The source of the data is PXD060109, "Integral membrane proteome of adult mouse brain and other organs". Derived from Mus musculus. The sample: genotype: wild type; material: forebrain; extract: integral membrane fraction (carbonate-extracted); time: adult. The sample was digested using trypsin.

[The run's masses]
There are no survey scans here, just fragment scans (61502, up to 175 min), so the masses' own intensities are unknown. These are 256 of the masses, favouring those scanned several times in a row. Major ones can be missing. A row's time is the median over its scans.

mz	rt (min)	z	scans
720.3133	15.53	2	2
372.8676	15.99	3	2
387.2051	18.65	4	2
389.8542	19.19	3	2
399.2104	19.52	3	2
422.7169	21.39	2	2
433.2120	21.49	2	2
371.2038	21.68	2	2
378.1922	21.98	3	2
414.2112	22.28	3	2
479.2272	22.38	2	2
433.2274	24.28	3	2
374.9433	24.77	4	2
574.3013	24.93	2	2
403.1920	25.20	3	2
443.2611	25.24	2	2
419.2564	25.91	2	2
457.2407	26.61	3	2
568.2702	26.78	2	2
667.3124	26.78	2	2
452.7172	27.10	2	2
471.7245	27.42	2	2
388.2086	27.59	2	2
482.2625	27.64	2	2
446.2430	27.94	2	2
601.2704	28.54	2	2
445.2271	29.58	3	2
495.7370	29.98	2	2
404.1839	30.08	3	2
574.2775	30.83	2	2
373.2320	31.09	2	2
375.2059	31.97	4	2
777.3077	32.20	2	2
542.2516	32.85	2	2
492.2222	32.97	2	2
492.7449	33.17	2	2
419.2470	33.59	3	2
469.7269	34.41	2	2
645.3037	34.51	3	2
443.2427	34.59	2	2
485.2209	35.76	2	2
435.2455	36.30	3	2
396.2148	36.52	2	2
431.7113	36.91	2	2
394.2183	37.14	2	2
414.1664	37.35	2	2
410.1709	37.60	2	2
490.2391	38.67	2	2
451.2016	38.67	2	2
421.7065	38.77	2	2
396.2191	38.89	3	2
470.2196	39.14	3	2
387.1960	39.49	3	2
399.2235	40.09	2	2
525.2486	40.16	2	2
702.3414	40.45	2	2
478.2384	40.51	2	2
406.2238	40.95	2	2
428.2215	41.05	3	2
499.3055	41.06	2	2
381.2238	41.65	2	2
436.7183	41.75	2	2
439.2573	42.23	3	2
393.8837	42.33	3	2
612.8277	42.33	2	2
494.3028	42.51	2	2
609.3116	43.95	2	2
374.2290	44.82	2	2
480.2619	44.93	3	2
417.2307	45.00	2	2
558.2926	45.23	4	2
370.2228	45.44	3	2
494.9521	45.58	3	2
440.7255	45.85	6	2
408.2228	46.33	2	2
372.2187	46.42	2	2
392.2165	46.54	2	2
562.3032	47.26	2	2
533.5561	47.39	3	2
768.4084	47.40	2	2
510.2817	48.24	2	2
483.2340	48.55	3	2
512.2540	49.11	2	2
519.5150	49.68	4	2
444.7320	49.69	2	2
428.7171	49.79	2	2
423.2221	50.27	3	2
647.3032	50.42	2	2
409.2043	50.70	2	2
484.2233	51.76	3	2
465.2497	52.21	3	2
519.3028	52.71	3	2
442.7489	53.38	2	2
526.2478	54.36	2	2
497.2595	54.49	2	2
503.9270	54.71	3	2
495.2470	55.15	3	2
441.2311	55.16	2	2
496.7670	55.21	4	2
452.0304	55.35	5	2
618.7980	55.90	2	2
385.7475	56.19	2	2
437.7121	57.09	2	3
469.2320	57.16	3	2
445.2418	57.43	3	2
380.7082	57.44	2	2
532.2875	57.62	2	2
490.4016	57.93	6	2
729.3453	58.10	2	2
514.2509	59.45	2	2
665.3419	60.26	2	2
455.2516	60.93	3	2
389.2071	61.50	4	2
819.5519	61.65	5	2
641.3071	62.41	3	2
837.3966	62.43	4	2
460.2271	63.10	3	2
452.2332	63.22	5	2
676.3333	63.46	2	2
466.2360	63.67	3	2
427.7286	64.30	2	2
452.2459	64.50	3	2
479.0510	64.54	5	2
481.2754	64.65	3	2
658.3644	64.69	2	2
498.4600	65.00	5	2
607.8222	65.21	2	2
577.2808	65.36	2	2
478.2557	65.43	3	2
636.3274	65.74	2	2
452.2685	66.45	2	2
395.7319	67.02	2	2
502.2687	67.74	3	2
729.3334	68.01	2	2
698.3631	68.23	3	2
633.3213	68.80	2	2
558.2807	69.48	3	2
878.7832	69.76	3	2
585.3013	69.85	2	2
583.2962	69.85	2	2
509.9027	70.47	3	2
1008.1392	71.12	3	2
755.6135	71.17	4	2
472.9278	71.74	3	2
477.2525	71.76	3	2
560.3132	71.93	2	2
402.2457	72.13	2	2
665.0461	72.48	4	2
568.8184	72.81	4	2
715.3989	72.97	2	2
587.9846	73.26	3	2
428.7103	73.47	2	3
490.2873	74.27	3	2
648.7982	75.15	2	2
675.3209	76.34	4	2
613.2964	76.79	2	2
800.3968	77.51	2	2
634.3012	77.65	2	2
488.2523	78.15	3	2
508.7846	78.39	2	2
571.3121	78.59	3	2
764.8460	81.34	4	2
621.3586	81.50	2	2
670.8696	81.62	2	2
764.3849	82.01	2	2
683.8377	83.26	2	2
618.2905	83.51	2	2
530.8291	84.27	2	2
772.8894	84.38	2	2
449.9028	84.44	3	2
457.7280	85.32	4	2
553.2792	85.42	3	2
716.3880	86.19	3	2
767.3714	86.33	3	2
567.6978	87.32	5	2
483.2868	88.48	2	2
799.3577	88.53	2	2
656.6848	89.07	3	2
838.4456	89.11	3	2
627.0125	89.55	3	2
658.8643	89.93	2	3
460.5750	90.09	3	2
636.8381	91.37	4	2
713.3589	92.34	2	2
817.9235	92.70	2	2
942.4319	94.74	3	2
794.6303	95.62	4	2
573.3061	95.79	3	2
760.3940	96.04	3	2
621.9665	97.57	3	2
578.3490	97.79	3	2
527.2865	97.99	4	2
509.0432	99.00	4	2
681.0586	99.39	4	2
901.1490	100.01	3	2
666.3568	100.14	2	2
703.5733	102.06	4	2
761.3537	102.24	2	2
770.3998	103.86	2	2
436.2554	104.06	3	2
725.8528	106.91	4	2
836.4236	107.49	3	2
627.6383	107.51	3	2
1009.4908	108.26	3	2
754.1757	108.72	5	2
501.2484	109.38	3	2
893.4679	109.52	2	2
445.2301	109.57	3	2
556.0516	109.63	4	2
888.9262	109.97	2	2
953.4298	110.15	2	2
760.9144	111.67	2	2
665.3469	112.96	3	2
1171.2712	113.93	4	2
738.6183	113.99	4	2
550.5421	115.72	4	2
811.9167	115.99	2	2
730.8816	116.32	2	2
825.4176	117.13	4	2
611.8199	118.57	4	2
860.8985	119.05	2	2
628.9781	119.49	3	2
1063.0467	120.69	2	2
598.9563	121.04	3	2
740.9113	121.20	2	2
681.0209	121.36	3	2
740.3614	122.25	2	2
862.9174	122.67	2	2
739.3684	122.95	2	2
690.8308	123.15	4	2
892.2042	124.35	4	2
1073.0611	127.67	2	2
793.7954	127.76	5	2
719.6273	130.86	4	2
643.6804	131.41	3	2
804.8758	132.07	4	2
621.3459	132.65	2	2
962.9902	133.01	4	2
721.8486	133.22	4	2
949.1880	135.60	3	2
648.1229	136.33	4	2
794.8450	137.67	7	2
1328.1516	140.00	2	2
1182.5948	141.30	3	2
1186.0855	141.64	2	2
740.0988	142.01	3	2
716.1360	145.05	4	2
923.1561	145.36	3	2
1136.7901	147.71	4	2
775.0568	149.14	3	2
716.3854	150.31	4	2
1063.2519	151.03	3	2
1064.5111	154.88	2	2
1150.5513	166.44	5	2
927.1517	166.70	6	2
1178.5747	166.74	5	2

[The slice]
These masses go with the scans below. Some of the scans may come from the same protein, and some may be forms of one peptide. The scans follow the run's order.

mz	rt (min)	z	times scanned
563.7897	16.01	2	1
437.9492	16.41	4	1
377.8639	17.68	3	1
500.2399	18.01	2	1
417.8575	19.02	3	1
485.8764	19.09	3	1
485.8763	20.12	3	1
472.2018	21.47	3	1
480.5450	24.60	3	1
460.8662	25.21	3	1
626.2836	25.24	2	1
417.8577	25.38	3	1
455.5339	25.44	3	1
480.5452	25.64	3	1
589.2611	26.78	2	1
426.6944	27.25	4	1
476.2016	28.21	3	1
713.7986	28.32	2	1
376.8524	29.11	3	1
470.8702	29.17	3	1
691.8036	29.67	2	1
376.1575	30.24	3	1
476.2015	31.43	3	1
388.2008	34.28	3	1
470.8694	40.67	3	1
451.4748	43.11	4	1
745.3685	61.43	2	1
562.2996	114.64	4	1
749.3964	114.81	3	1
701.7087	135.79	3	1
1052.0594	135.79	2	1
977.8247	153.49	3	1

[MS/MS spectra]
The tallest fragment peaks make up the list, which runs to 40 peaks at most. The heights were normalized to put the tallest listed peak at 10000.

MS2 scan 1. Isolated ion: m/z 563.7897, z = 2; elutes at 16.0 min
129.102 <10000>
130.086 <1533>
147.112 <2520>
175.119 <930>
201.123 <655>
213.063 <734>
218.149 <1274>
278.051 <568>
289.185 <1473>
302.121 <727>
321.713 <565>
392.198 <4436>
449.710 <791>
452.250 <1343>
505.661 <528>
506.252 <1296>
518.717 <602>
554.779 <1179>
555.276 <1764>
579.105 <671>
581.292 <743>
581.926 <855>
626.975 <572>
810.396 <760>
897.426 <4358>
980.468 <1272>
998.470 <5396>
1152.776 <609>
Candidates, best first:
1. KTSTQEYAAK 0.99
From: Calcium/calmodulin-dependent protein kinase type II subunit gamma (Camk2g, Q923T9)
Matched peaks: y1 = 147.112, y2 = 218.149, y3 = 289.185, y4 = 452.250, y5 = 581.292, y7 = 810.396, y8 = 897.426, y9 = 998.470, b9 = 980.468, y1-H2O = 129.102, y1-NH3 = 130.086, y2-NH3 = 201.123, precursor-H2O++ = 554.779, precursor-NH3++ = 555.276

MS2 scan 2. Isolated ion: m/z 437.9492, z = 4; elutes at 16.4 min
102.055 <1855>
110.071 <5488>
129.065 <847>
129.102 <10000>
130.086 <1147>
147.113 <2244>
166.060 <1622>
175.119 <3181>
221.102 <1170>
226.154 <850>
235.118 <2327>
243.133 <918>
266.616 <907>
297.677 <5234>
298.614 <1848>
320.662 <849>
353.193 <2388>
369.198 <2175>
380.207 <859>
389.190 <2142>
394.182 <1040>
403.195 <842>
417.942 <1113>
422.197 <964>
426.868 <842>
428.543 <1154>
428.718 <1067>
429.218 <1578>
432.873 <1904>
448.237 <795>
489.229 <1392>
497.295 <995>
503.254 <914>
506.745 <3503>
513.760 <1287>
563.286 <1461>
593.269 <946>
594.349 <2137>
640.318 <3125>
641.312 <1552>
Candidates, best first:
1. M(ox)HDSHLSSDEPKH(cam)R 0.30
2. MH(ox)DSHLSSDEPKH(cam)R 0.05
3. MHDSH(ox)LSSDEPKH(cam)R 0.05
4. another sequence or form 0.60
From: Excitatory amino acid transporter 2 (Slc1a2, P43006), if the peptide is right
Matched peaks (top candidate): y1 = 175.119, y2 = 369.198, y3 = 497.295, y4 = 594.349, y4++ = 297.677, y8++ = 506.745, y9++ = 563.286, y5-H2O++ = 353.193, b2-CH4SO = 221.102, E immonium = 102.055, H immonium = 110.071

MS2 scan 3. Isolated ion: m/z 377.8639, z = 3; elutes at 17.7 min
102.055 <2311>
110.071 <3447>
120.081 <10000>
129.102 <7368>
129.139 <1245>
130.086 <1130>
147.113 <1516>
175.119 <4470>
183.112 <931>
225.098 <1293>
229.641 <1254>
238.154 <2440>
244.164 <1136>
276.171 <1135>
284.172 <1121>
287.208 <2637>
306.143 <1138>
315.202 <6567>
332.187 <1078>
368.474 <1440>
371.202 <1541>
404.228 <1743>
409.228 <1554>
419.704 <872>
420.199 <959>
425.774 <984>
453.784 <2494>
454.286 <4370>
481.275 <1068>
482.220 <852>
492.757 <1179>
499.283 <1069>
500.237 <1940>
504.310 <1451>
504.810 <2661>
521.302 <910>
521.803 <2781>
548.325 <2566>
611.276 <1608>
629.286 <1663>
Candidates, best first:
1. FKQVEESHK 0.99
From: Noelin (Olfm1, O88998)
Matched peaks: y1 = 147.113, y2 = 284.172, y3 = 371.202, y5 = 629.286, y8++ = 492.757, b2 = 276.171, b3 = 404.228, y1-H2O = 129.102, y1-NH3 = 130.086, y5-H2O = 611.276, y5-H2O++ = 306.143, y7-H2O++ = 419.704, y7-NH3++ = 420.199, E immonium = 102.055, H immonium = 110.071, F immonium = 120.081

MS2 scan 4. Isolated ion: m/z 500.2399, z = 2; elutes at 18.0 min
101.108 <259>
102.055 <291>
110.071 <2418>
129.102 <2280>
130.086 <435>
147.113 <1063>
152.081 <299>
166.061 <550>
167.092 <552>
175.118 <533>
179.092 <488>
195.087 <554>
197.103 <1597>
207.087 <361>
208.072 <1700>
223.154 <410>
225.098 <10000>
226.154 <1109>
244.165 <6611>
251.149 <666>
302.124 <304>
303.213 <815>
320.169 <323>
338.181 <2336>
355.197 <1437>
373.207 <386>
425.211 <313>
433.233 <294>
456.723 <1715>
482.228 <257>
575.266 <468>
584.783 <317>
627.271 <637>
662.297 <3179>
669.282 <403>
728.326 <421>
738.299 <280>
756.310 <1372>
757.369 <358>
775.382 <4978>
Candidates, best first:
1. SHLSSDEPK 0.99
From: Excitatory amino acid transporter 2 (Slc1a2, P43006)
Matched peaks: y1 = 147.113, y2 = 244.165, y3 = 373.207, y5 = 575.266, y6 = 662.297, y7 = 775.382, y8++ = 456.723, b2 = 225.098, b3 = 338.181, b4 = 425.211, b6 = 627.271, b7 = 756.310, y1-H2O = 129.102, y1-NH3 = 130.086, y2-H2O = 226.154, y3-H2O = 355.197, y7-H2O = 757.369, b2-H2O = 207.087, b3-H2O = 320.169, b7-H2O = 738.299, a2 = 197.103, internal HL-CO = 223.154, internal HL = 251.149, K immonium = 101.108, E immonium = 102.055, H immonium = 110.071

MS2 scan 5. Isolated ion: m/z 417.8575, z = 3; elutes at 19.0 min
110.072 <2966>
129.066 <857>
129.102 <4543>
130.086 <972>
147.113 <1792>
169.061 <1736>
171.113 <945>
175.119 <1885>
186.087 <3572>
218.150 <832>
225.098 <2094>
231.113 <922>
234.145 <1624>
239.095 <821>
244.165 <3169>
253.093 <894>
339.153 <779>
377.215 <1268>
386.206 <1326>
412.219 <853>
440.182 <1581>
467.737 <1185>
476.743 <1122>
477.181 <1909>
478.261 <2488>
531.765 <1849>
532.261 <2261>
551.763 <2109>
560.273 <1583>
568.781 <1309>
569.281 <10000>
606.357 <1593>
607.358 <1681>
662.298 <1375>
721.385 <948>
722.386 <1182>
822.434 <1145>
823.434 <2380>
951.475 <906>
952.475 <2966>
Compared with scan 4, this peptide measures about 252.09 Da heavier. Shared peaks include scan 4's y1, y2 and y6. Moved by the same mass: that scan's b2 to 477.181 (b4 here).
Candidates, best first:
1. HDSHLSSDEPK 0.99
From: Excitatory amino acid transporter 2 (Slc1a2, P43006)
Matched peaks: y1 = 147.113, y2 = 244.165, y6 = 662.298, b2 = 253.093, b4 = 477.181, b4++ = 239.095, b6++ = 339.153, b8++ = 440.182, y1-H2O = 129.102, y1-NH3 = 130.086, a2 = 225.098, H immonium = 110.072

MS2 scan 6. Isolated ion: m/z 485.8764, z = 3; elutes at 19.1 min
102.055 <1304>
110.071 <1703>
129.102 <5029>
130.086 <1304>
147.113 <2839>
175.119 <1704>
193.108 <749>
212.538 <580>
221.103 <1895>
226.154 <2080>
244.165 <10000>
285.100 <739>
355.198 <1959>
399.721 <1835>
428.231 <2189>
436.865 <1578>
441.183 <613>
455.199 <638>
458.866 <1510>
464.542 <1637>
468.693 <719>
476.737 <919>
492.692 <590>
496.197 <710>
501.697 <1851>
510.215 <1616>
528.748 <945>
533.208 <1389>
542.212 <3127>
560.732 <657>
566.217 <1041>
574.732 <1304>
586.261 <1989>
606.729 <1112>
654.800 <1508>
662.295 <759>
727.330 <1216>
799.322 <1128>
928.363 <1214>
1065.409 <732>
Relative to scan 5, the neutral mass is about 204.06 Da heavier. Shared peaks include scan 5's y1, y2 and y6. Moved by the same mass, divided by the ion's charge: that scan's b6++ to 441.183 (b7++ here), b8++ to 542.212 (b9++ here).
Candidates, best first:
1. M(ox)HDSH(cam)LSSDEPK 0.65
2. another sequence or form 0.35
From: Excitatory amino acid transporter 2 (Slc1a2, P43006), if the peptide is right
Matched peaks: y1 = 147.113, y2 = 244.165, y6 = 662.295, y9++ = 528.748, y10++ = 586.261, y11++ = 654.800, y11+++ = 436.865, b2 = 285.100, b7++ = 441.183, b9++ = 542.212, b10++ = 606.729, y1-H2O = 129.102, y1-NH3 = 130.086, y2-H2O = 226.154, y3-H2O = 355.198, b2-CH4SO = 221.103, b9-H2O = 1065.409, b9-H2O++ = 533.208, precursor-CH4SO+++ = 464.542, E immonium = 102.055, H immonium = 110.071

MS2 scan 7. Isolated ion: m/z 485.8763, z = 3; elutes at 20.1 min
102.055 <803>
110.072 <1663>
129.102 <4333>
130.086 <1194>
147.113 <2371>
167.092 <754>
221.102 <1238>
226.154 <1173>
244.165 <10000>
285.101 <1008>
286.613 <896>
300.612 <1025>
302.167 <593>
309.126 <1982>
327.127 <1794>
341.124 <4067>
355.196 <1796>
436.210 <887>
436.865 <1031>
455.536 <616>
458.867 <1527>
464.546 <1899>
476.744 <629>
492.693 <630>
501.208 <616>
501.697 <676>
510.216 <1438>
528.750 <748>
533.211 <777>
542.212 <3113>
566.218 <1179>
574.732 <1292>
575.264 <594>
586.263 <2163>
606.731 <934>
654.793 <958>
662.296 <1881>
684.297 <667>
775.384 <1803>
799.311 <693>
Against scan 5, the neutral mass is about 204.06 Da heavier. Recurring here: scan 5's y1, y2 and y6. Moved by the same mass, divided by the ion's charge: that scan's b4++ to 341.124 (b5++ here), b8++ to 542.212 (b9++ here).
Candidates, best first:
1. M(ox)HDSH(cam)LSSDEPK 0.65
2. another sequence or form 0.35
From: Excitatory amino acid transporter 2 (Slc1a2, P43006), if the peptide is right
Matched peaks: y1 = 147.113, y2 = 244.165, y5 = 575.264, y6 = 662.296, y7 = 775.384, y9++ = 528.750, y10++ = 586.263, y11++ = 654.793, y11+++ = 436.865, b2 = 285.101, b5++ = 341.124, b9++ = 542.212, b10++ = 606.731, y1-H2O = 129.102, y1-NH3 = 130.086, y2-H2O = 226.154, y3-H2O = 355.196, b2-CH4SO = 221.102, precursor-CH4SO+++ = 464.546, E immonium = 102.055, H immonium = 110.072

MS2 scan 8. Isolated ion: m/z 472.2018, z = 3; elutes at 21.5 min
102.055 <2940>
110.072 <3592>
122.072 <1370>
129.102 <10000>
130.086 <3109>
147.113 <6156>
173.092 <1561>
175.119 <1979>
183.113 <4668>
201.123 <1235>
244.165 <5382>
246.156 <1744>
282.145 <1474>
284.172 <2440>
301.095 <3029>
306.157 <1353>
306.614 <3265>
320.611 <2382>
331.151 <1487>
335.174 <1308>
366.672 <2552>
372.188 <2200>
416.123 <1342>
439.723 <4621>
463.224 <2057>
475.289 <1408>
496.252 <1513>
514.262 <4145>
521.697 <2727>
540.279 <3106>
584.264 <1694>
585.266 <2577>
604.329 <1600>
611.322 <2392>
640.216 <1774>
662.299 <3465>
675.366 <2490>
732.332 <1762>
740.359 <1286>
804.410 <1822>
Compared with scan 5, the neutral mass is about 163.03 Da heavier. Recurring here: that scan's y1, y2 and y6. Moved by the same mass, divided by the ion's charge: that scan's b2 to 416.123 (b3 here), b4 to 640.216 (b5 here), b4++ to 320.611 (b5++ here), b8++ to 521.697 (b9++ here).
Candidates, best first:
1. M(ox)H(ox)DSHLSSDEPK 0.90
From: Excitatory amino acid transporter 2 (Slc1a2, P43006)
Matched peaks: y1 = 147.113, y2 = 244.165, y6 = 662.299, b2 = 301.095, b3 = 416.123, b5 = 640.216, b5++ = 320.611, b9++ = 521.697, y1-H2O = 129.102, y1-NH3 = 130.086, E immonium = 102.055, H immonium = 110.072

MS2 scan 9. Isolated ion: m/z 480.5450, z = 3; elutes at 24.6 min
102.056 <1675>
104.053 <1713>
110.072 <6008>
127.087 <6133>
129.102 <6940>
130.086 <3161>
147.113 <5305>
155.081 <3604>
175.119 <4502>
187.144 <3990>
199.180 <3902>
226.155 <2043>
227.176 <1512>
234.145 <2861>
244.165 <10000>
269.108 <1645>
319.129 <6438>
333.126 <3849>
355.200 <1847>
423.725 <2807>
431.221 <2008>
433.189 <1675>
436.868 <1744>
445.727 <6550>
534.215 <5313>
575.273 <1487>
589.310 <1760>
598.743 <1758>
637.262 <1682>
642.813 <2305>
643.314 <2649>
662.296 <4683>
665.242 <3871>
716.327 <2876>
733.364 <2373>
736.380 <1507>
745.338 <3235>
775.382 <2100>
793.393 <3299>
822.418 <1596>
Candidates, best first:
1. MHDSH(cam)LSSDEPK 0.45
2. MHD(cam)SHLSSDEPK 0.20
3. (cam)-MHDSHLSSDEPK 0.05
4. another sequence or form 0.30
From: Excitatory amino acid transporter 2 (Slc1a2, P43006), if the peptide is right
Matched peaks (top candidate): y1 = 147.113, y2 = 244.165, y5 = 575.273, y6 = 662.296, y7 = 775.382, y11+++ = 436.868, b2 = 269.108, b5 = 665.242, b5++ = 333.126, b7++ = 433.189, b9++ = 534.215, b10++ = 598.743, y1-H2O = 129.102, y1-NH3 = 130.086, y2-H2O = 226.155, y3-H2O = 355.200, E immonium = 102.056, M immonium = 104.053, H immonium = 110.072

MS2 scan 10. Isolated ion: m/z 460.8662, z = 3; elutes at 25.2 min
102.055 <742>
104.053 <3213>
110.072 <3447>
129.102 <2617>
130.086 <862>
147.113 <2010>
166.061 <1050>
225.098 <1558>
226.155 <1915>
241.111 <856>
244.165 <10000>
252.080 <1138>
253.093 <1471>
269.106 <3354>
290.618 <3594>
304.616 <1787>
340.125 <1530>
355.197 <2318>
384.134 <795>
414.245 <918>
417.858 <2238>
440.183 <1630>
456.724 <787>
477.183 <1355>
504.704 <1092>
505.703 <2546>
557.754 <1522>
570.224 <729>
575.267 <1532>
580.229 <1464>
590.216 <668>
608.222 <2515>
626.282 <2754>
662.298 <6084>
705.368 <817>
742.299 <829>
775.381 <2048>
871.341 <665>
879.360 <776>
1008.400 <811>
Against scan 8, the neutral mass is about 34.01 Da lighter. The peaks in common include scan 8's y1, y2 and y6.
Candidates, best first:
1. MHD(-h2o)SH(ox)LSSDEPK 0.60
2. M(ox)HD(-h2o)SHLSSDEPK 0.15
3. M(ox)HDS(-h2o)HLSSDEPK 0.10
4. another sequence or form 0.15
From: Excitatory amino acid transporter 2 (Slc1a2, P43006)
Matched peaks (top candidate): y1 = 147.113, y2 = 244.165, y5 = 575.267, y6 = 662.298, y7 = 775.381, b2 = 269.106, y1-H2O = 129.102, y1-NH3 = 130.086, y2-H2O = 226.155, y3-H2O = 355.197, a2 = 241.111, E immonium = 102.055, M immonium = 104.053, H immonium = 110.072

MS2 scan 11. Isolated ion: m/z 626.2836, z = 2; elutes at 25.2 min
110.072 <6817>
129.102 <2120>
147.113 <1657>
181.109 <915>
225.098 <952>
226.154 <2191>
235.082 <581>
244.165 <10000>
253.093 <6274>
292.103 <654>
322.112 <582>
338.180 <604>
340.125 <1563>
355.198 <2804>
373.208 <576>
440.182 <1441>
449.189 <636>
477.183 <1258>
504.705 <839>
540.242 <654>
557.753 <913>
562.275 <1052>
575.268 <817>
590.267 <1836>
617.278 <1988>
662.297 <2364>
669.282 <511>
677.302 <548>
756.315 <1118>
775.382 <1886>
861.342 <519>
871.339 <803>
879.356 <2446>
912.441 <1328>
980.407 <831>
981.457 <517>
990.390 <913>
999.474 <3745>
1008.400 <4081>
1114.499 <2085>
Same neutral mass as scan 5, in a different charge state, but 6 min later. The peaks in common include that scan's b2, b4, b8++, y1, y2 and y6.
Candidates, best first:
1. HDSHLSSDEPK 0.99
From: Excitatory amino acid transporter 2 (Slc1a2, P43006)
Matched peaks: y1 = 147.113, y2 = 244.165, y3 = 373.208, y5 = 575.268, y6 = 662.297, y7 = 775.382, y8 = 912.441, y9 = 999.474, y10 = 1114.499, y10++ = 557.753, b2 = 253.093, b3 = 340.125, b4 = 477.183, b5 = 590.267, b6 = 677.302, b8 = 879.356, b8++ = 440.182, b9 = 1008.400, b9++ = 504.705, y1-H2O = 129.102, y2-H2O = 226.154, y3-H2O = 355.198, y9-H2O = 981.457, b2-H2O = 235.082, b3-H2O = 322.112, b8-H2O = 861.342, b9-H2O = 990.390, a2 = 225.098, a4 = 449.189, a5 = 562.275, a9 = 980.407, precursor-H2O++ = 617.278, internal SHL = 338.180, H immonium = 110.072

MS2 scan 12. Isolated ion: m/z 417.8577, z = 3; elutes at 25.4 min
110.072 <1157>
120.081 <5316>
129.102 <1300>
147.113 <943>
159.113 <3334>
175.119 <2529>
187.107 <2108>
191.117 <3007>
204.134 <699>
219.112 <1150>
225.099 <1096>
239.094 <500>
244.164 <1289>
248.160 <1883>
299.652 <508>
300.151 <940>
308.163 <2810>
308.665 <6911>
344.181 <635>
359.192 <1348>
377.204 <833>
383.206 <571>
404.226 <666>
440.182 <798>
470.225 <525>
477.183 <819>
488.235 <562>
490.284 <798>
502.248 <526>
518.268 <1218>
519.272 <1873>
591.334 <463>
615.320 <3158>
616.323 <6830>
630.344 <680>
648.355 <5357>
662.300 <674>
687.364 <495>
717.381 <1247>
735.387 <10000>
Same precursor as scan 5, but 6 min later. The peaks in common include scan 5's b4, b4++, b8++, y1, y2 and y6.
Candidates, best first:
1. HDSHLSSDEPK 0.85
2. another sequence or form 0.15
From: Excitatory amino acid transporter 2 (Slc1a2, P43006)
Matched peaks: y1 = 147.113, y2 = 244.164, y3++ = 187.107, y4 = 488.235, y6 = 662.300, b4 = 477.183, b4++ = 239.094, b8++ = 440.182, y1-H2O = 129.102, y4-H2O = 470.225, a2 = 225.099, H immonium = 110.072

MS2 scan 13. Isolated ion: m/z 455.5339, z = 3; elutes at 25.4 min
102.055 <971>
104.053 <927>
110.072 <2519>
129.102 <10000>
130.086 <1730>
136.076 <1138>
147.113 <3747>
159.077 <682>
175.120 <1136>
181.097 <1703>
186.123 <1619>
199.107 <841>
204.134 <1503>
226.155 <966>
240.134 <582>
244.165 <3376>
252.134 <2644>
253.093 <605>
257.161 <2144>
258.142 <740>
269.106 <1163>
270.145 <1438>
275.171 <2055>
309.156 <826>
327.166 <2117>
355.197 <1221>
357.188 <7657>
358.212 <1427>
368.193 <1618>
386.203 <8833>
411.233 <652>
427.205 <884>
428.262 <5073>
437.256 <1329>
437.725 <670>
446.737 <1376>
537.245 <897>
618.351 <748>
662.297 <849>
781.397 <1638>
Candidates, best first:
1. MHD(-h2o)SHLSSDEPK 0.25
2. MHDS(-h2o)HLSSDEPK 0.10
3. another sequence or form 0.65
From: Excitatory amino acid transporter 2 (Slc1a2, P43006), if the peptide is right
Matched peaks (top candidate): y1 = 147.113, y2 = 244.165, y6 = 662.297, b2 = 269.106, y1-H2O = 129.102, y1-NH3 = 130.086, y2-H2O = 226.155, y3-H2O = 355.197, E immonium = 102.055, M immonium = 104.053, H immonium = 110.072

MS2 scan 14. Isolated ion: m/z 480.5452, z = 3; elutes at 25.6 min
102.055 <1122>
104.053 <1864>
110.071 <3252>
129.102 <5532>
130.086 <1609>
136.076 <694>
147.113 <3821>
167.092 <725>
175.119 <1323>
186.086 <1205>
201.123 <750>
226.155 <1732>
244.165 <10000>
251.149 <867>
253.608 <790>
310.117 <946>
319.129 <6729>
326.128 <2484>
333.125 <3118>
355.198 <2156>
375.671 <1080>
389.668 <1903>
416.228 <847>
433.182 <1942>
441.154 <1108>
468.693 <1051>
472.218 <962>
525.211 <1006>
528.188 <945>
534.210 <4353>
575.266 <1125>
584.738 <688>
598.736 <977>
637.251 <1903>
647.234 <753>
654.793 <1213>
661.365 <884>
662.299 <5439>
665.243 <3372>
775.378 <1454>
Against scan 8, the neutral mass is about 25.03 Da heavier. The peaks in common include scan 8's y1, y2 and y6. Moved by the same mass, divided by the ion's charge: scan 8's b2 to 326.128, b3 to 441.154, b5 to 665.243, b5++ to 333.125, b9++ to 534.210.
Candidates, best first:
1. MH(cam)DSHLSSDEPK 0.60
2. (cam)-MHDSHLSSDEPK 0.10
3. another sequence or form 0.30
From: Excitatory amino acid transporter 2 (Slc1a2, P43006), if the peptide is right
Matched peaks (top candidate): y1 = 147.113, y2 = 244.165, y5 = 575.266, y6 = 662.299, y7 = 775.378, y11++ = 654.793, b2 = 326.128, b3 = 441.154, b4 = 528.188, b5 = 665.243, b5++ = 333.125, b6++ = 389.668, b7++ = 433.182, b9++ = 534.210, b10++ = 598.736, y1-H2O = 129.102, y1-NH3 = 130.086, y2-H2O = 226.155, y3-H2O = 355.198, b5-H2O = 647.234, b9-H2O++ = 525.211, a5 = 637.251, internal LS = 201.123, internal HL = 251.149, E immonium = 102.055, M immonium = 104.053, H immonium = 110.071

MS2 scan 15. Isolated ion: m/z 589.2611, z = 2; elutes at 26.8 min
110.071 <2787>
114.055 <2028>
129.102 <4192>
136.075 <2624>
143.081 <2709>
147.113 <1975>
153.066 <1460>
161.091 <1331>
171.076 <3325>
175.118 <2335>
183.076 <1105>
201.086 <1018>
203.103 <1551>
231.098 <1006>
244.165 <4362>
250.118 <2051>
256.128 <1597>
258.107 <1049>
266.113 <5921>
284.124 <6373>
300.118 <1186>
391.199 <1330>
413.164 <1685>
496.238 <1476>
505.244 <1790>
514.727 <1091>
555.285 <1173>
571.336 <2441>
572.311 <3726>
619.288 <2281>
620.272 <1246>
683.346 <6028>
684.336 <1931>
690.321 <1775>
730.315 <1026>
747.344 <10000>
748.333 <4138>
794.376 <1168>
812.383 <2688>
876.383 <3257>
Candidates, best first:
1. (ac)-ASTEGANNM(ox)PK 0.99
From: Excitatory amino acid transporter 2 (Slc1a2, P43006)
Matched peaks: y1 = 147.113, y2 = 244.165, y3 = 391.199, y4 = 505.244, y5 = 619.288, y6 = 690.321, y7 = 747.344, y8 = 876.383, b1 = 114.055, b2 = 201.086, y1-H2O = 129.102, y5-CH4SO = 555.285, y7-CH4SO = 683.346, y7-NH3 = 730.315, y8-CH4SO = 812.383, b2-H2O = 183.076, b3-H2O = 284.124, b4-H2O = 413.164, internal EGA = 258.107

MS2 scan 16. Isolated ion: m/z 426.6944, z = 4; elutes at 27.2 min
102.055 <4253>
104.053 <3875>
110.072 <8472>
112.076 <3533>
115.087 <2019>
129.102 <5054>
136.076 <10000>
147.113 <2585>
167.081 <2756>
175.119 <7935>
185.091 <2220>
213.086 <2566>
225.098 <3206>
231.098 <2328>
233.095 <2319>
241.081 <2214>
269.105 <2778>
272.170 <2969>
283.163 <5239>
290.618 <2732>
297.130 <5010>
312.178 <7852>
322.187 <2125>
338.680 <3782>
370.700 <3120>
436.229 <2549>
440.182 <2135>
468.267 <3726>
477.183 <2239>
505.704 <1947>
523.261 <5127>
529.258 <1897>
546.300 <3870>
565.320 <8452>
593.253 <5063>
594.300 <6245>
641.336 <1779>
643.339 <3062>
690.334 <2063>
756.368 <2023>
Candidates, best first:
1. MHDSHLSSDEPK(fo)HR 0.40
2. another sequence or form 0.60
From: Excitatory amino acid transporter 2 (Slc1a2, P43006), if the peptide is right
Matched peaks: y1 = 175.119, y2 = 312.178, y3 = 468.267, y4 = 565.320, y4++ = 283.163, b2 = 269.105, b9++ = 505.704, y5-H2O++ = 338.680, internal HDSH = 477.183, E immonium = 102.055, M immonium = 104.053, H immonium = 110.072

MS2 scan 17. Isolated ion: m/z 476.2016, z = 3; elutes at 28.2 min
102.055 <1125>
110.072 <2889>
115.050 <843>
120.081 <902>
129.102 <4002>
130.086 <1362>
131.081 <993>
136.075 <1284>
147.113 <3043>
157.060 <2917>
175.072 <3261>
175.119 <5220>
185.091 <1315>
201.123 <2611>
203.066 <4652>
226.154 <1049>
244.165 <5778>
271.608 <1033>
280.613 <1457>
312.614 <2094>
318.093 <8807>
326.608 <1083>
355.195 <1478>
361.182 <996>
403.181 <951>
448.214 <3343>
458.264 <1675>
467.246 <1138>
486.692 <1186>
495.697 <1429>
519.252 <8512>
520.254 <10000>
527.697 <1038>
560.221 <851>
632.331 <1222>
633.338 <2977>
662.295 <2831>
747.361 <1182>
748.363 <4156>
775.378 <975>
Candidates, best first:
1. (fo)-M(ox)HDSHLSSDEPK 0.25
2. M(ox)HDS(fo)HLSSDEPK 0.05
3. another sequence or form 0.70
From: Excitatory amino acid transporter 2 (Slc1a2, P43006), if the peptide is right
Matched peaks (top candidate): y1 = 147.113, y2 = 244.165, y6 = 662.295, y7 = 775.378, b5++ = 326.608, b9++ = 527.697, y1-H2O = 129.102, y1-NH3 = 130.086, y2-H2O = 226.154, y3-H2O = 355.195, y8-NH3++ = 448.214, internal LSSD = 403.181, E immonium = 102.055, H immonium = 110.072

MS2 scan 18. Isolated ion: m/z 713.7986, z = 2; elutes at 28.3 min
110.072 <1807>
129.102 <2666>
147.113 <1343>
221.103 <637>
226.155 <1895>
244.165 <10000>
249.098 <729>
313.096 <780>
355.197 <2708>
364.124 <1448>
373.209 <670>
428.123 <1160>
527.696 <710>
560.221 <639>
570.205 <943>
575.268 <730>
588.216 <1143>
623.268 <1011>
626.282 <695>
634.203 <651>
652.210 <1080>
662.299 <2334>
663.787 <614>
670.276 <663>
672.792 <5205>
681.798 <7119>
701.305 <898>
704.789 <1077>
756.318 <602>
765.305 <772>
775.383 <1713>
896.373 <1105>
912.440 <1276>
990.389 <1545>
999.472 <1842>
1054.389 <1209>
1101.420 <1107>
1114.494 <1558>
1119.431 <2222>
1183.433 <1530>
Compared with scan 8, this peptide measures about 12.00 Da heavier. Recurring here: that scan's y1, y2 and y6. Shifted by that mass, divided by the ion's charge: that scan's b2 to 313.096, b3 to 428.123, b5 to 652.210, b9++ to 527.696.
Candidates, best first:
1. (fo)-M(ox)HDSHLSSDEPK 0.90
From: Excitatory amino acid transporter 2 (Slc1a2, P43006)
Matched peaks: y1 = 147.113, y2 = 244.165, y3 = 373.209, y5 = 575.268, y6 = 662.299, y7 = 775.383, y8 = 912.440, y9 = 999.472, y10 = 1114.494, y11++ = 626.282, b2 = 313.096, b3 = 428.123, b5 = 652.210, b6 = 765.305, b9 = 1054.389, b9++ = 527.696, b10 = 1183.433, y1-H2O = 129.102, y2-H2O = 226.155, y3-H2O = 355.197, b2-CH4SO = 249.098, b3-CH4SO = 364.124, b5-CH4SO = 588.216, b5-H2O = 634.203, b6-CH4SO = 701.305, b9-CH4SO = 990.389, b10-CH4SO = 1119.431, precursor-CH4SO++ = 681.798, precursor-H2O++ = 704.789, H immonium = 110.072

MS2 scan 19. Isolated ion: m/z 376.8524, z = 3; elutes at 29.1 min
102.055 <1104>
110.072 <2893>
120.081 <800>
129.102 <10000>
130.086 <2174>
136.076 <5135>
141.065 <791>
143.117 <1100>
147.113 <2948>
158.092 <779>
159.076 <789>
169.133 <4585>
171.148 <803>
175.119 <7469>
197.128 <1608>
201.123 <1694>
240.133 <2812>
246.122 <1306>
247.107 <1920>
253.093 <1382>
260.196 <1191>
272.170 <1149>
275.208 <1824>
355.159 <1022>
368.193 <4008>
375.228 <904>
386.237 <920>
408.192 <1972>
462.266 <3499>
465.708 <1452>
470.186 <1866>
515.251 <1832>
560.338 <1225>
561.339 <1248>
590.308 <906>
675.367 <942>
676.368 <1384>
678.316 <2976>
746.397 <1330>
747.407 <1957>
Candidates, best first:
1. VVDHYENPR 0.99
From: Iron-sulfur cluster assembly enzyme ISCU (Iscu, Q9D7P6)
Matched peaks: y1 = 175.119, y2 = 272.170, y4 = 515.251, y5 = 678.316, y6++ = 408.192, y7++ = 465.708, y1-NH3 = 158.092, a2 = 171.148, E immonium = 102.055, H immonium = 110.072, Y immonium = 136.076

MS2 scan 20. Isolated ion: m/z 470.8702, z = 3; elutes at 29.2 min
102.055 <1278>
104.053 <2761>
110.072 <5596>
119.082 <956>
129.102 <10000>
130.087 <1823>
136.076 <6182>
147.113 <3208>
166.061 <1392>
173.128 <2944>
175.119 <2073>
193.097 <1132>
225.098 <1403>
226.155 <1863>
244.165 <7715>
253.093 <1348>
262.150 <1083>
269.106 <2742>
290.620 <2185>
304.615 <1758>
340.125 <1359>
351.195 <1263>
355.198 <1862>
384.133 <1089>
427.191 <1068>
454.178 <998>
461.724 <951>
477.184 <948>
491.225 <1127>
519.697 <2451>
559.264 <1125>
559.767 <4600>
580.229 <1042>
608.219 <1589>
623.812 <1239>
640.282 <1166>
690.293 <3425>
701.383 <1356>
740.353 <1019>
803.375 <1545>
Candidates, best first:
1. MHDSHLSS(fo)DEPK 0.45
2. MHDSHLS(fo)SDEPK 0.45
From: Excitatory amino acid transporter 2 (Slc1a2, P43006)
Matched peaks (top candidate): y1 = 147.113, y2 = 244.165, y6 = 690.293, y7 = 803.375, y11++ = 640.282, y11+++ = 427.191, b2 = 269.106, b3 = 384.133, b5 = 608.219, b5++ = 304.615, b9++ = 519.697, y1-H2O = 129.102, y1-NH3 = 130.087, y2-H2O = 226.155, y3-H2O = 355.198, a5 = 580.229, internal SH = 225.098, internal HD = 253.093, internal HDS = 340.125, internal HDSH = 477.184, E immonium = 102.055, M immonium = 104.053, H immonium = 110.072

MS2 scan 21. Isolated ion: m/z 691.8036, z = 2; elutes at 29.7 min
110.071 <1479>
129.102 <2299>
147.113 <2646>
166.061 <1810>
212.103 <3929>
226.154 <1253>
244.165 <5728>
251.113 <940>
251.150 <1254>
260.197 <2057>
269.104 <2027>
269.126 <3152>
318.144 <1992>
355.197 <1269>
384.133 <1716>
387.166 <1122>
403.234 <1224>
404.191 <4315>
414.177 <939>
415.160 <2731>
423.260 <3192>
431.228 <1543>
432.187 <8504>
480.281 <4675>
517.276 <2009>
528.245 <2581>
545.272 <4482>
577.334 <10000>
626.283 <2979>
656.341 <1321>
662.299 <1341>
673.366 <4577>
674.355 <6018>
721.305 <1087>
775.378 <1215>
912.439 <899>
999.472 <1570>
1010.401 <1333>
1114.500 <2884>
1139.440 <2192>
Compared with scan 8, the neutral mass is about 31.99 Da lighter. Shared peaks include that scan's y1, y2 and y6. Moved by the same mass: scan 8's b2 to 269.104, b3 to 384.133.
Candidates, best first:
1. MHDSHLSSDEPK 0.99
From: Excitatory amino acid transporter 2 (Slc1a2, P43006)
Matched peaks: y1 = 147.113, y2 = 244.165, y6 = 662.299, y7 = 775.378, y8 = 912.439, y9 = 999.472, y10 = 1114.500, y11++ = 626.283, b2 = 269.104, b3 = 384.133, b6 = 721.305, b9 = 1010.401, b10 = 1139.440, y1-H2O = 129.102, y2-H2O = 226.154, y3-H2O = 355.197, H immonium = 110.071

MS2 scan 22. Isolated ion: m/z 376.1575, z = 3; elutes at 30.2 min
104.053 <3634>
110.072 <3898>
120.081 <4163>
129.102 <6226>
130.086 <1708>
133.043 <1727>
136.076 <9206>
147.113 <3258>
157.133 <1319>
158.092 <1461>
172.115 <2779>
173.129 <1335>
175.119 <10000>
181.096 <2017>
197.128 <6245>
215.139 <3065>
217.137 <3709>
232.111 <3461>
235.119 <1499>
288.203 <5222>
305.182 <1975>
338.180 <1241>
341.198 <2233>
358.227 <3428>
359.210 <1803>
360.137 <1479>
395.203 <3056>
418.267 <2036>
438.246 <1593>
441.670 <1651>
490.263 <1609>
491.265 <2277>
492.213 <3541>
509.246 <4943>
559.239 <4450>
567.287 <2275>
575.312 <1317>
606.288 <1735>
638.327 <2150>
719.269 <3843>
Candidates, best first:
1. MIYC(cam)SHC(cam)R 0.99
From: Glypican-4 (Gpc4, P51655)
Matched peaks: y1 = 175.119, y4 = 559.239, y5 = 719.269, y5++ = 360.137, y6++ = 441.670, y1-NH3 = 158.092, a2 = 217.137, M immonium = 104.053, H immonium = 110.072, C(cam) immonium = 133.043, Y immonium = 136.076

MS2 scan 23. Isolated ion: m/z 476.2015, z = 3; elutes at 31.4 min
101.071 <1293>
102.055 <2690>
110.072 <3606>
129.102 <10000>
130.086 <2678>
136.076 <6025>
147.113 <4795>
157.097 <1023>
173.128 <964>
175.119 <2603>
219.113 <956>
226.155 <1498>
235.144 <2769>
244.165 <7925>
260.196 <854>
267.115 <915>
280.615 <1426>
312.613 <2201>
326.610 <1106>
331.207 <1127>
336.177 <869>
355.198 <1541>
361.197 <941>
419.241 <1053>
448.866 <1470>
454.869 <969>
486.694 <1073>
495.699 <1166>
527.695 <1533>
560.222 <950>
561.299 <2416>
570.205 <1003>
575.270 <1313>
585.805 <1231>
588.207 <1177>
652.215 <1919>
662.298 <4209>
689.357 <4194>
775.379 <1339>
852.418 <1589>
The same neutral mass as scan 18, in a different charge state, but 3 min later. Shared peaks include that scan's b5, b9++, y1, y2, y5, y6 and y7.
Candidates, best first:
1. (fo)-M(ox)HDSHLSSDEPK 0.65
2. M(ox)HDS(fo)HLSSDEPK 0.10
3. (fo)-MHDSH(ox)LSSDEPK 0.05
4. (fo)-MH(ox)DSHLSSDEPK 0.05
5. another sequence or form 0.15
From: Excitatory amino acid transporter 2 (Slc1a2, P43006)
Matched peaks (top candidate): y1 = 147.113, y2 = 244.165, y5 = 575.270, y6 = 662.298, y7 = 775.379, b5 = 652.215, b5++ = 326.610, b9++ = 527.695, y1-H2O = 129.102, y1-NH3 = 130.086, y2-H2O = 226.155, y3-H2O = 355.198, precursor-CH4SO+++ = 454.869, E immonium = 102.055, H immonium = 110.072

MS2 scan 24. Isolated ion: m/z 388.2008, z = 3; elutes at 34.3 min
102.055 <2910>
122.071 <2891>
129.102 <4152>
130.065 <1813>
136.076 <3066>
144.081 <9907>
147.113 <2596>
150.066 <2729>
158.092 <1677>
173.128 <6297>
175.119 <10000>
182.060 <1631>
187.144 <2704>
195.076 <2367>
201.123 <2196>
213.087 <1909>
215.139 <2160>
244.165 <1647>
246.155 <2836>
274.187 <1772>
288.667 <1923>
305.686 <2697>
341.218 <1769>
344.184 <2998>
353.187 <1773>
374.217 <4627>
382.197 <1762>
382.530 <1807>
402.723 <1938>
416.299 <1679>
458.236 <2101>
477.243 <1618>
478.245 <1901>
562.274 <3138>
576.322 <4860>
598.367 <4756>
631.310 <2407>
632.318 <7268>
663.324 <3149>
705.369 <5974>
Candidates, best first:
1. QETVEC(cam)LRK 0.99
From: Calcium/calmodulin-dependent protein kinase type II subunit gamma (Camk2g, Q923T9)
Matched peaks: y1 = 147.113, y3 = 416.299, y4 = 576.322, y4++ = 288.667, y5 = 705.369, y5++ = 353.187, y6++ = 402.723, y1-H2O = 129.102, y5-H2O++ = 344.184, precursor-H2O+++ = 382.197, E immonium = 102.055, precursor-H2O+++ 13C = 382.530

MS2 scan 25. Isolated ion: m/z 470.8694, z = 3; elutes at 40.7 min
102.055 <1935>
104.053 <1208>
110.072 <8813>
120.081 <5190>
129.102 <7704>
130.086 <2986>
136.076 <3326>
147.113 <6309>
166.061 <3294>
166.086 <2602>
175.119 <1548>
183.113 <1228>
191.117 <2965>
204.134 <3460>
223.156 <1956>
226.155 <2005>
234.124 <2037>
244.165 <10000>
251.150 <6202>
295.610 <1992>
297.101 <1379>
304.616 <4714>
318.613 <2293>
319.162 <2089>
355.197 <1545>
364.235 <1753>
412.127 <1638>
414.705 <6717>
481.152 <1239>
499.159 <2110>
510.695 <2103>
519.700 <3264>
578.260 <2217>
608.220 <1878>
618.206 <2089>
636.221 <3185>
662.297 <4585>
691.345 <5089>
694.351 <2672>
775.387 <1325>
Relative to scan 18, this peptide measures about 16.00 Da lighter. Recurring here: that scan's y1, y2, y6 and y7. Moved by the same mass, divided by the ion's charge: scan 18's b2 to 297.101, b3 to 412.127, b5 to 636.221, b9++ to 519.700.
Candidates, best first:
1. (fo)-MHDSHLSSDEPK 0.90
From: Excitatory amino acid transporter 2 (Slc1a2, P43006)
Matched peaks: y1 = 147.113, y2 = 244.165, y6 = 662.297, y7 = 775.387, b2 = 297.101, b3 = 412.127, b4 = 499.159, b5 = 636.221, b5++ = 318.613, b9++ = 519.700, y1-H2O = 129.102, y1-NH3 = 130.086, y2-H2O = 226.155, y3-H2O = 355.197, b4-H2O = 481.152, b5-H2O = 618.206, b9-H2O++ = 510.695, a5 = 608.220, internal HL-CO = 223.156, internal HL = 251.150, E immonium = 102.055, M immonium = 104.053, H immonium = 110.072

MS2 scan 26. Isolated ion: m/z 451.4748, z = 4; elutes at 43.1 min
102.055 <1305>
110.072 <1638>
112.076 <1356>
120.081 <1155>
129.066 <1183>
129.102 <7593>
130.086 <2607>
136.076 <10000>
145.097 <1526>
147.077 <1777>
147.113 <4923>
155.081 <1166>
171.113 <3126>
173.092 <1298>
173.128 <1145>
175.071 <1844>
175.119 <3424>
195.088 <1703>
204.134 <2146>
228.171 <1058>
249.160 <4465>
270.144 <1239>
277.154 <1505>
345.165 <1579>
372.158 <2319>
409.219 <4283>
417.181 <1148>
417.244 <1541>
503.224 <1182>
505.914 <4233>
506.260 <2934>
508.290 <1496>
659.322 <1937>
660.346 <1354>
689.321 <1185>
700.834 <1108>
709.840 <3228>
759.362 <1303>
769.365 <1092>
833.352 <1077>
Candidates, best first:
1. SSLPTDESVKDHTTTGK 0.90
From: Protein sel-1 homolog 1 (Sel1l, Q9Z2G6)
Matched peaks: y1 = 147.113, y2 = 204.134, y7 = 759.362, y12++ = 659.322, y13++ = 709.840, y14+++ = 505.914, b2 = 175.071, y1-H2O = 129.102, y1-NH3 = 130.086, y13-H2O++ = 700.834, b3-H2O = 270.144, a2 = 147.077, E immonium = 102.055, H immonium = 110.072

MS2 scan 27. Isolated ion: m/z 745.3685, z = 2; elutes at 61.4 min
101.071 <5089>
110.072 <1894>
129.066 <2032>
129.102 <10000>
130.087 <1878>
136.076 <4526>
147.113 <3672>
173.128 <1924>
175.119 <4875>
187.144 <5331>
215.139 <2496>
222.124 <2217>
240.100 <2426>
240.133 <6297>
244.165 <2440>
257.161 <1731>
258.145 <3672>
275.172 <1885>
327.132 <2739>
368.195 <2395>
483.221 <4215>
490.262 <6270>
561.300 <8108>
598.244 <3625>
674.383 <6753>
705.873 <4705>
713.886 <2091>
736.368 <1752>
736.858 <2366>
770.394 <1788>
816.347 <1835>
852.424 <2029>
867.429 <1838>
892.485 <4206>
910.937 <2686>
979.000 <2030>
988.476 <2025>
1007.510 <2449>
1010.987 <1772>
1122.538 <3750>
Candidates, best first:
1. (pyro)-QKQDDFALASQQK 0.99
From: 3-ketoacyl-CoA thiolase A, peroxisomal (Acaa1a, Q921H8)
Matched peaks: y1 = 147.113, y2 = 275.172, y4 = 490.262, y5 = 561.300, y6 = 674.383, y8 = 892.485, y9 = 1007.510, y10 = 1122.538, b2 = 240.133, b3 = 368.195, b4 = 483.221, b5 = 598.244, b7 = 816.347, y1-H2O = 129.102, y1-NH3 = 130.087, y2-H2O = 257.161, y2-NH3 = 258.145, b2-H2O = 222.124, precursor-H2O++ = 736.368, precursor-NH3++ = 736.858, Q immonium = 101.071

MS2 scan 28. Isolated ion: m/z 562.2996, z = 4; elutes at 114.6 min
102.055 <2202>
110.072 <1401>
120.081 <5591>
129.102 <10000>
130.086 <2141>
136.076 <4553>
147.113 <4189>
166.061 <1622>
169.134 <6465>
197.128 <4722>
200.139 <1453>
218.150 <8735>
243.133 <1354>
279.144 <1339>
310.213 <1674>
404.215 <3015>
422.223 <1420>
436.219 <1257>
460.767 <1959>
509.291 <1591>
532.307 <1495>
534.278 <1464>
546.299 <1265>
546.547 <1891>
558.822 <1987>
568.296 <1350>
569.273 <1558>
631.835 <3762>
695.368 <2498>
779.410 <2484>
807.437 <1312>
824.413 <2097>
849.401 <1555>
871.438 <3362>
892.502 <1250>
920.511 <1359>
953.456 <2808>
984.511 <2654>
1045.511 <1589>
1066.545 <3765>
Candidates, best first:
1. M(ox)DELRPLIPVLEEYKADAK 0.99
From: Noelin (Olfm1, O88998)
Matched peaks: y1 = 147.113, y2 = 218.150, y4 = 404.215, y5 = 532.307, y6 = 695.368, y7 = 824.413, y8 = 953.456, y9 = 1066.545, y11++ = 631.835, b7 = 871.438, b7++ = 436.219, b8 = 984.511, y1-H2O = 129.102, y1-NH3 = 130.086, y2-H2O = 200.139, b7-CH4SO = 807.437, precursor-CH4SO++++ = 546.299, internal PV-CO = 169.134, internal PV = 197.128, internal EL = 243.133, internal IPV = 310.213, internal PVLEE = 568.296, E immonium = 102.055, Y immonium = 136.076, precursor-CH4SO++++ 13C = 546.547

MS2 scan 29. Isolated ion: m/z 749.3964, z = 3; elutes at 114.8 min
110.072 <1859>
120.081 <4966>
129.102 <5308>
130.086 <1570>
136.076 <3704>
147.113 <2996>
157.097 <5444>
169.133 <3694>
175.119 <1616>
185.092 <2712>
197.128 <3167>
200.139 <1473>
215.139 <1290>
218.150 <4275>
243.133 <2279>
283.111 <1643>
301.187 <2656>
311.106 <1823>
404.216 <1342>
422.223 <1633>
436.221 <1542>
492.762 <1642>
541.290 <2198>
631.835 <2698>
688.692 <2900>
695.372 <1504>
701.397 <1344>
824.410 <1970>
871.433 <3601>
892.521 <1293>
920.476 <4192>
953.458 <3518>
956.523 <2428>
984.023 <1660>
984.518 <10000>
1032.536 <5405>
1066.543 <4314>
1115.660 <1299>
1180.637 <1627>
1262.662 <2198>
The same neutral mass as scan 28, in a different charge state and at about the same time. Recurring here: scan 28's y1, y2, y4, y6, y7, y8, y9 and y11++.
Candidates, best first:
1. M(ox)DELRPLIPVLEEYKADAK 0.99
From: Noelin (Olfm1, O88998)
Matched peaks: y1 = 147.113, y2 = 218.150, y4 = 404.216, y6 = 695.372, y7 = 824.410, y8 = 953.458, y9 = 1066.543, y11 = 1262.662, y11++ = 631.835, b7 = 871.433, b7++ = 436.221, b8 = 984.518, b8++ = 492.762, b9++ = 541.290, b10 = 1180.637, y1-H2O = 129.102, y1-NH3 = 130.086, y2-H2O = 200.139, a8 = 956.523, internal PV-CO = 169.133, internal PV = 197.128, internal EL-CO = 215.139, internal EL = 243.133, Y immonium = 136.076

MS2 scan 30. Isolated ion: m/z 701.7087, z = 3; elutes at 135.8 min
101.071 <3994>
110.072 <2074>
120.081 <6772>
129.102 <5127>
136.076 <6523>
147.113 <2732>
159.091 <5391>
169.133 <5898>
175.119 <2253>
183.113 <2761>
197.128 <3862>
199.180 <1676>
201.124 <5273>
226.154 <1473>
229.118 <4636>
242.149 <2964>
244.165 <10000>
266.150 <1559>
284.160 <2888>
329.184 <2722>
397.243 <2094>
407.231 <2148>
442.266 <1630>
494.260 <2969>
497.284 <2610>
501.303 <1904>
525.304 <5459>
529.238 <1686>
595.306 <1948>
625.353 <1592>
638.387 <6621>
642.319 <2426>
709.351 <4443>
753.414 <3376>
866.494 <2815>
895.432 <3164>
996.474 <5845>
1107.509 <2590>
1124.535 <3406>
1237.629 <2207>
Candidates, best first:
1. LDPVSLQILQTWNTSYPK 0.99
From: Noelin (Olfm1, O88998)
Matched peaks: y1 = 147.113, y2 = 244.165, y3 = 407.231, y4 = 494.260, y5 = 595.306, y6 = 709.351, y7 = 895.432, y8 = 996.474, y9 = 1124.535, y10 = 1237.629, b2 = 229.118, b6 = 625.353, b7 = 753.414, b8 = 866.494, y1-H2O = 129.102, y2-H2O = 226.154, y9-NH3 = 1107.509, a2 = 201.124, internal PV-CO = 169.133, internal PV = 197.128, internal LQ = 242.149, internal PVS-H2O = 266.150, internal PVS = 284.160, internal SLQ = 329.184, internal PVSL = 397.243, internal SLQI = 442.266, internal PVSLQ = 525.304, internal PVSLQI = 638.387, Q immonium = 101.071, Y immonium = 136.076, W immonium = 159.091

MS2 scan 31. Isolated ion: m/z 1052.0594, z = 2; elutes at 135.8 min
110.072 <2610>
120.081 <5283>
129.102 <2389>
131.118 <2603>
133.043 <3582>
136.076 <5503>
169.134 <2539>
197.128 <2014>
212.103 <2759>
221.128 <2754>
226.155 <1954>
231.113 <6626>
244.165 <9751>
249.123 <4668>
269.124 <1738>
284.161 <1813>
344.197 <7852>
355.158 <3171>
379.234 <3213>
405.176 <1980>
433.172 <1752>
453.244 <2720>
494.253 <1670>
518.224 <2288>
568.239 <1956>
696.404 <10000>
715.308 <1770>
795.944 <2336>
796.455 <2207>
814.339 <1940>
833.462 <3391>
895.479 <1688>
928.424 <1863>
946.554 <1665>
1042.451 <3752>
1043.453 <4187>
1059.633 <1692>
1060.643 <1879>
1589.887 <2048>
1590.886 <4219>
Candidates, best first:
1. LDPVSLQILQTWNTSYPK 0.60
2. another sequence or form 0.40
From: Noelin (Olfm1, O88998), if the peptide is right
Matched peaks: y2 = 244.165, y4 = 494.253, y1-H2O = 129.102, y2-H2O = 226.155, Y immonium = 136.076
Probably co-isolated: FTLC(cam)PNGYYFAIDPNGYVLLHPNLQPK [z=3] - b2 = 249.123, y6 = 696.404, y7 = 833.462, y9 = 1059.633, y14 = 1589.887

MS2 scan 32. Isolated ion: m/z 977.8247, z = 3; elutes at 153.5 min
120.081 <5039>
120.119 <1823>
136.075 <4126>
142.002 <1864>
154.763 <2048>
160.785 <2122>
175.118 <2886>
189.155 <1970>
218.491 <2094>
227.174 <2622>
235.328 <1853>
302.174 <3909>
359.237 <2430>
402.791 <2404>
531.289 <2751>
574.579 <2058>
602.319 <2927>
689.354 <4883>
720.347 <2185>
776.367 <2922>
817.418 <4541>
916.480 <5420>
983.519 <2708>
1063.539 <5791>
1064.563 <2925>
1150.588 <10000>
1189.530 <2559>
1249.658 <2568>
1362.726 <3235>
Candidates, best first:
1. YGSVEALSATMGVMTALVSFVQSAGDAIR 0.90
From: Vacuolar fusion protein MON1 homolog B (Mon1b, Q8BMQ8)
Matched peaks: y1 = 175.118, y3 = 359.237, y5 = 531.289, y6 = 602.319, y7 = 689.354, y8 = 817.418, y9 = 916.480, y10 = 1063.539, y11 = 1150.588, y12 = 1249.658, y13 = 1362.726, b7 = 720.347, F immonium = 120.081, Y immonium = 136.075

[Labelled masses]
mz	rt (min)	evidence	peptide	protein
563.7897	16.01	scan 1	KTSTQEYAAK	Camk2g
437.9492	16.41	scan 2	M(ox)HDSHLSSDEPKH(cam)R (only a guess)	Slc1a2, if the peptide is right
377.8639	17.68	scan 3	FKQVEESHK	Olfm1
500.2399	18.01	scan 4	SHLSSDEPK	Slc1a2
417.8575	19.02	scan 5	HDSHLSSDEPK	Slc1a2
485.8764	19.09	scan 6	M(ox)HDSH(cam)LSSDEPK (uncertain)	Slc1a2, if the peptide is right
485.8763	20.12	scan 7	M(ox)HDSH(cam)LSSDEPK (uncertain)	Slc1a2, if the peptide is right
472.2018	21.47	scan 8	M(ox)H(ox)DSHLSSDEPK	Slc1a2
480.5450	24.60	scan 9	MHDSH(cam)LSSDEPK (only a guess)	Slc1a2, if the peptide is right
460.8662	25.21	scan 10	MHD(-h2o)SH(ox)LSSDEPK (site uncertain)	Slc1a2
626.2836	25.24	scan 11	HDSHLSSDEPK	Slc1a2
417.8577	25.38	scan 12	HDSHLSSDEPK	Slc1a2
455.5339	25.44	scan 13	MHD(-h2o)SHLSSDEPK (only a guess)	Slc1a2, if the peptide is right
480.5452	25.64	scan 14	MH(cam)DSHLSSDEPK (uncertain)	Slc1a2, if the peptide is right
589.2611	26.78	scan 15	(ac)-ASTEGANNM(ox)PK	Slc1a2
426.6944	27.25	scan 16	MHDSHLSSDEPK(fo)HR (only a guess)	Slc1a2, if the peptide is right
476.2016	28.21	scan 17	(fo)-M(ox)HDSHLSSDEPK (only a guess)	Slc1a2, if the peptide is right
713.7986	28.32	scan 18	(fo)-M(ox)HDSHLSSDEPK	Slc1a2
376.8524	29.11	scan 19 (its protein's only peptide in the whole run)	VVDHYENPR	Iscu (rests on one peptide)
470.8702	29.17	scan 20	MHDSHLSS(fo)DEPK (site uncertain)	Slc1a2
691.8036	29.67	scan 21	MHDSHLSSDEPK	Slc1a2
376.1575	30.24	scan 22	MIYC(cam)SHC(cam)R	Gpc4
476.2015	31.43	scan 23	(fo)-M(ox)HDSHLSSDEPK (site uncertain)	Slc1a2
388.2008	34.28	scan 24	QETVEC(cam)LRK	Camk2g
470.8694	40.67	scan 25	(fo)-MHDSHLSSDEPK	Slc1a2
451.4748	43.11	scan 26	SSLPTDESVKDHTTTGK	Sel1l
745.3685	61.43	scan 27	(pyro)-QKQDDFALASQQK	Acaa1a
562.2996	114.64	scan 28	M(ox)DELRPLIPVLEEYKADAK	Olfm1
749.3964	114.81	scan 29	M(ox)DELRPLIPVLEEYKADAK	Olfm1
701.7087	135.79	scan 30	LDPVSLQILQTWNTSYPK	Olfm1
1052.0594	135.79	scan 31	LDPVSLQILQTWNTSYPK (uncertain)	Olfm1, if the peptide is right
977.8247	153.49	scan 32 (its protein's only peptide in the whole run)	YGSVEALSATMGVMTALVSFVQSAGDAIR	Mon1b (rests on one peptide)

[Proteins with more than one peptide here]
- Scans 1 and 24: 2 peptides of Calcium/calmodulin-dependent protein kinase type II subunit gamma (Camk2g, Q923T9). These scans cover residues 34-43 and 285-293 of its 529 residues.
- Scans 3, 28, 29 and 30: 3 peptides of Noelin (Olfm1, O88998). These scans cover residues 136-144, 158-176 and 382-399 of its 485 residues. Scan 31 may belong here too.
- Scans 4, 5, 8, 10, 11, 12, 15, 18, 20, 21, 23 and 25: 4 peptides of Excitatory amino acid transporter 2 (Slc1a2, P43006). These scans cover residues 2-12 and 18-29 of its 572 residues. Scans 2, 6, 7, 9, 13, 14, 16 and 17 may belong here too.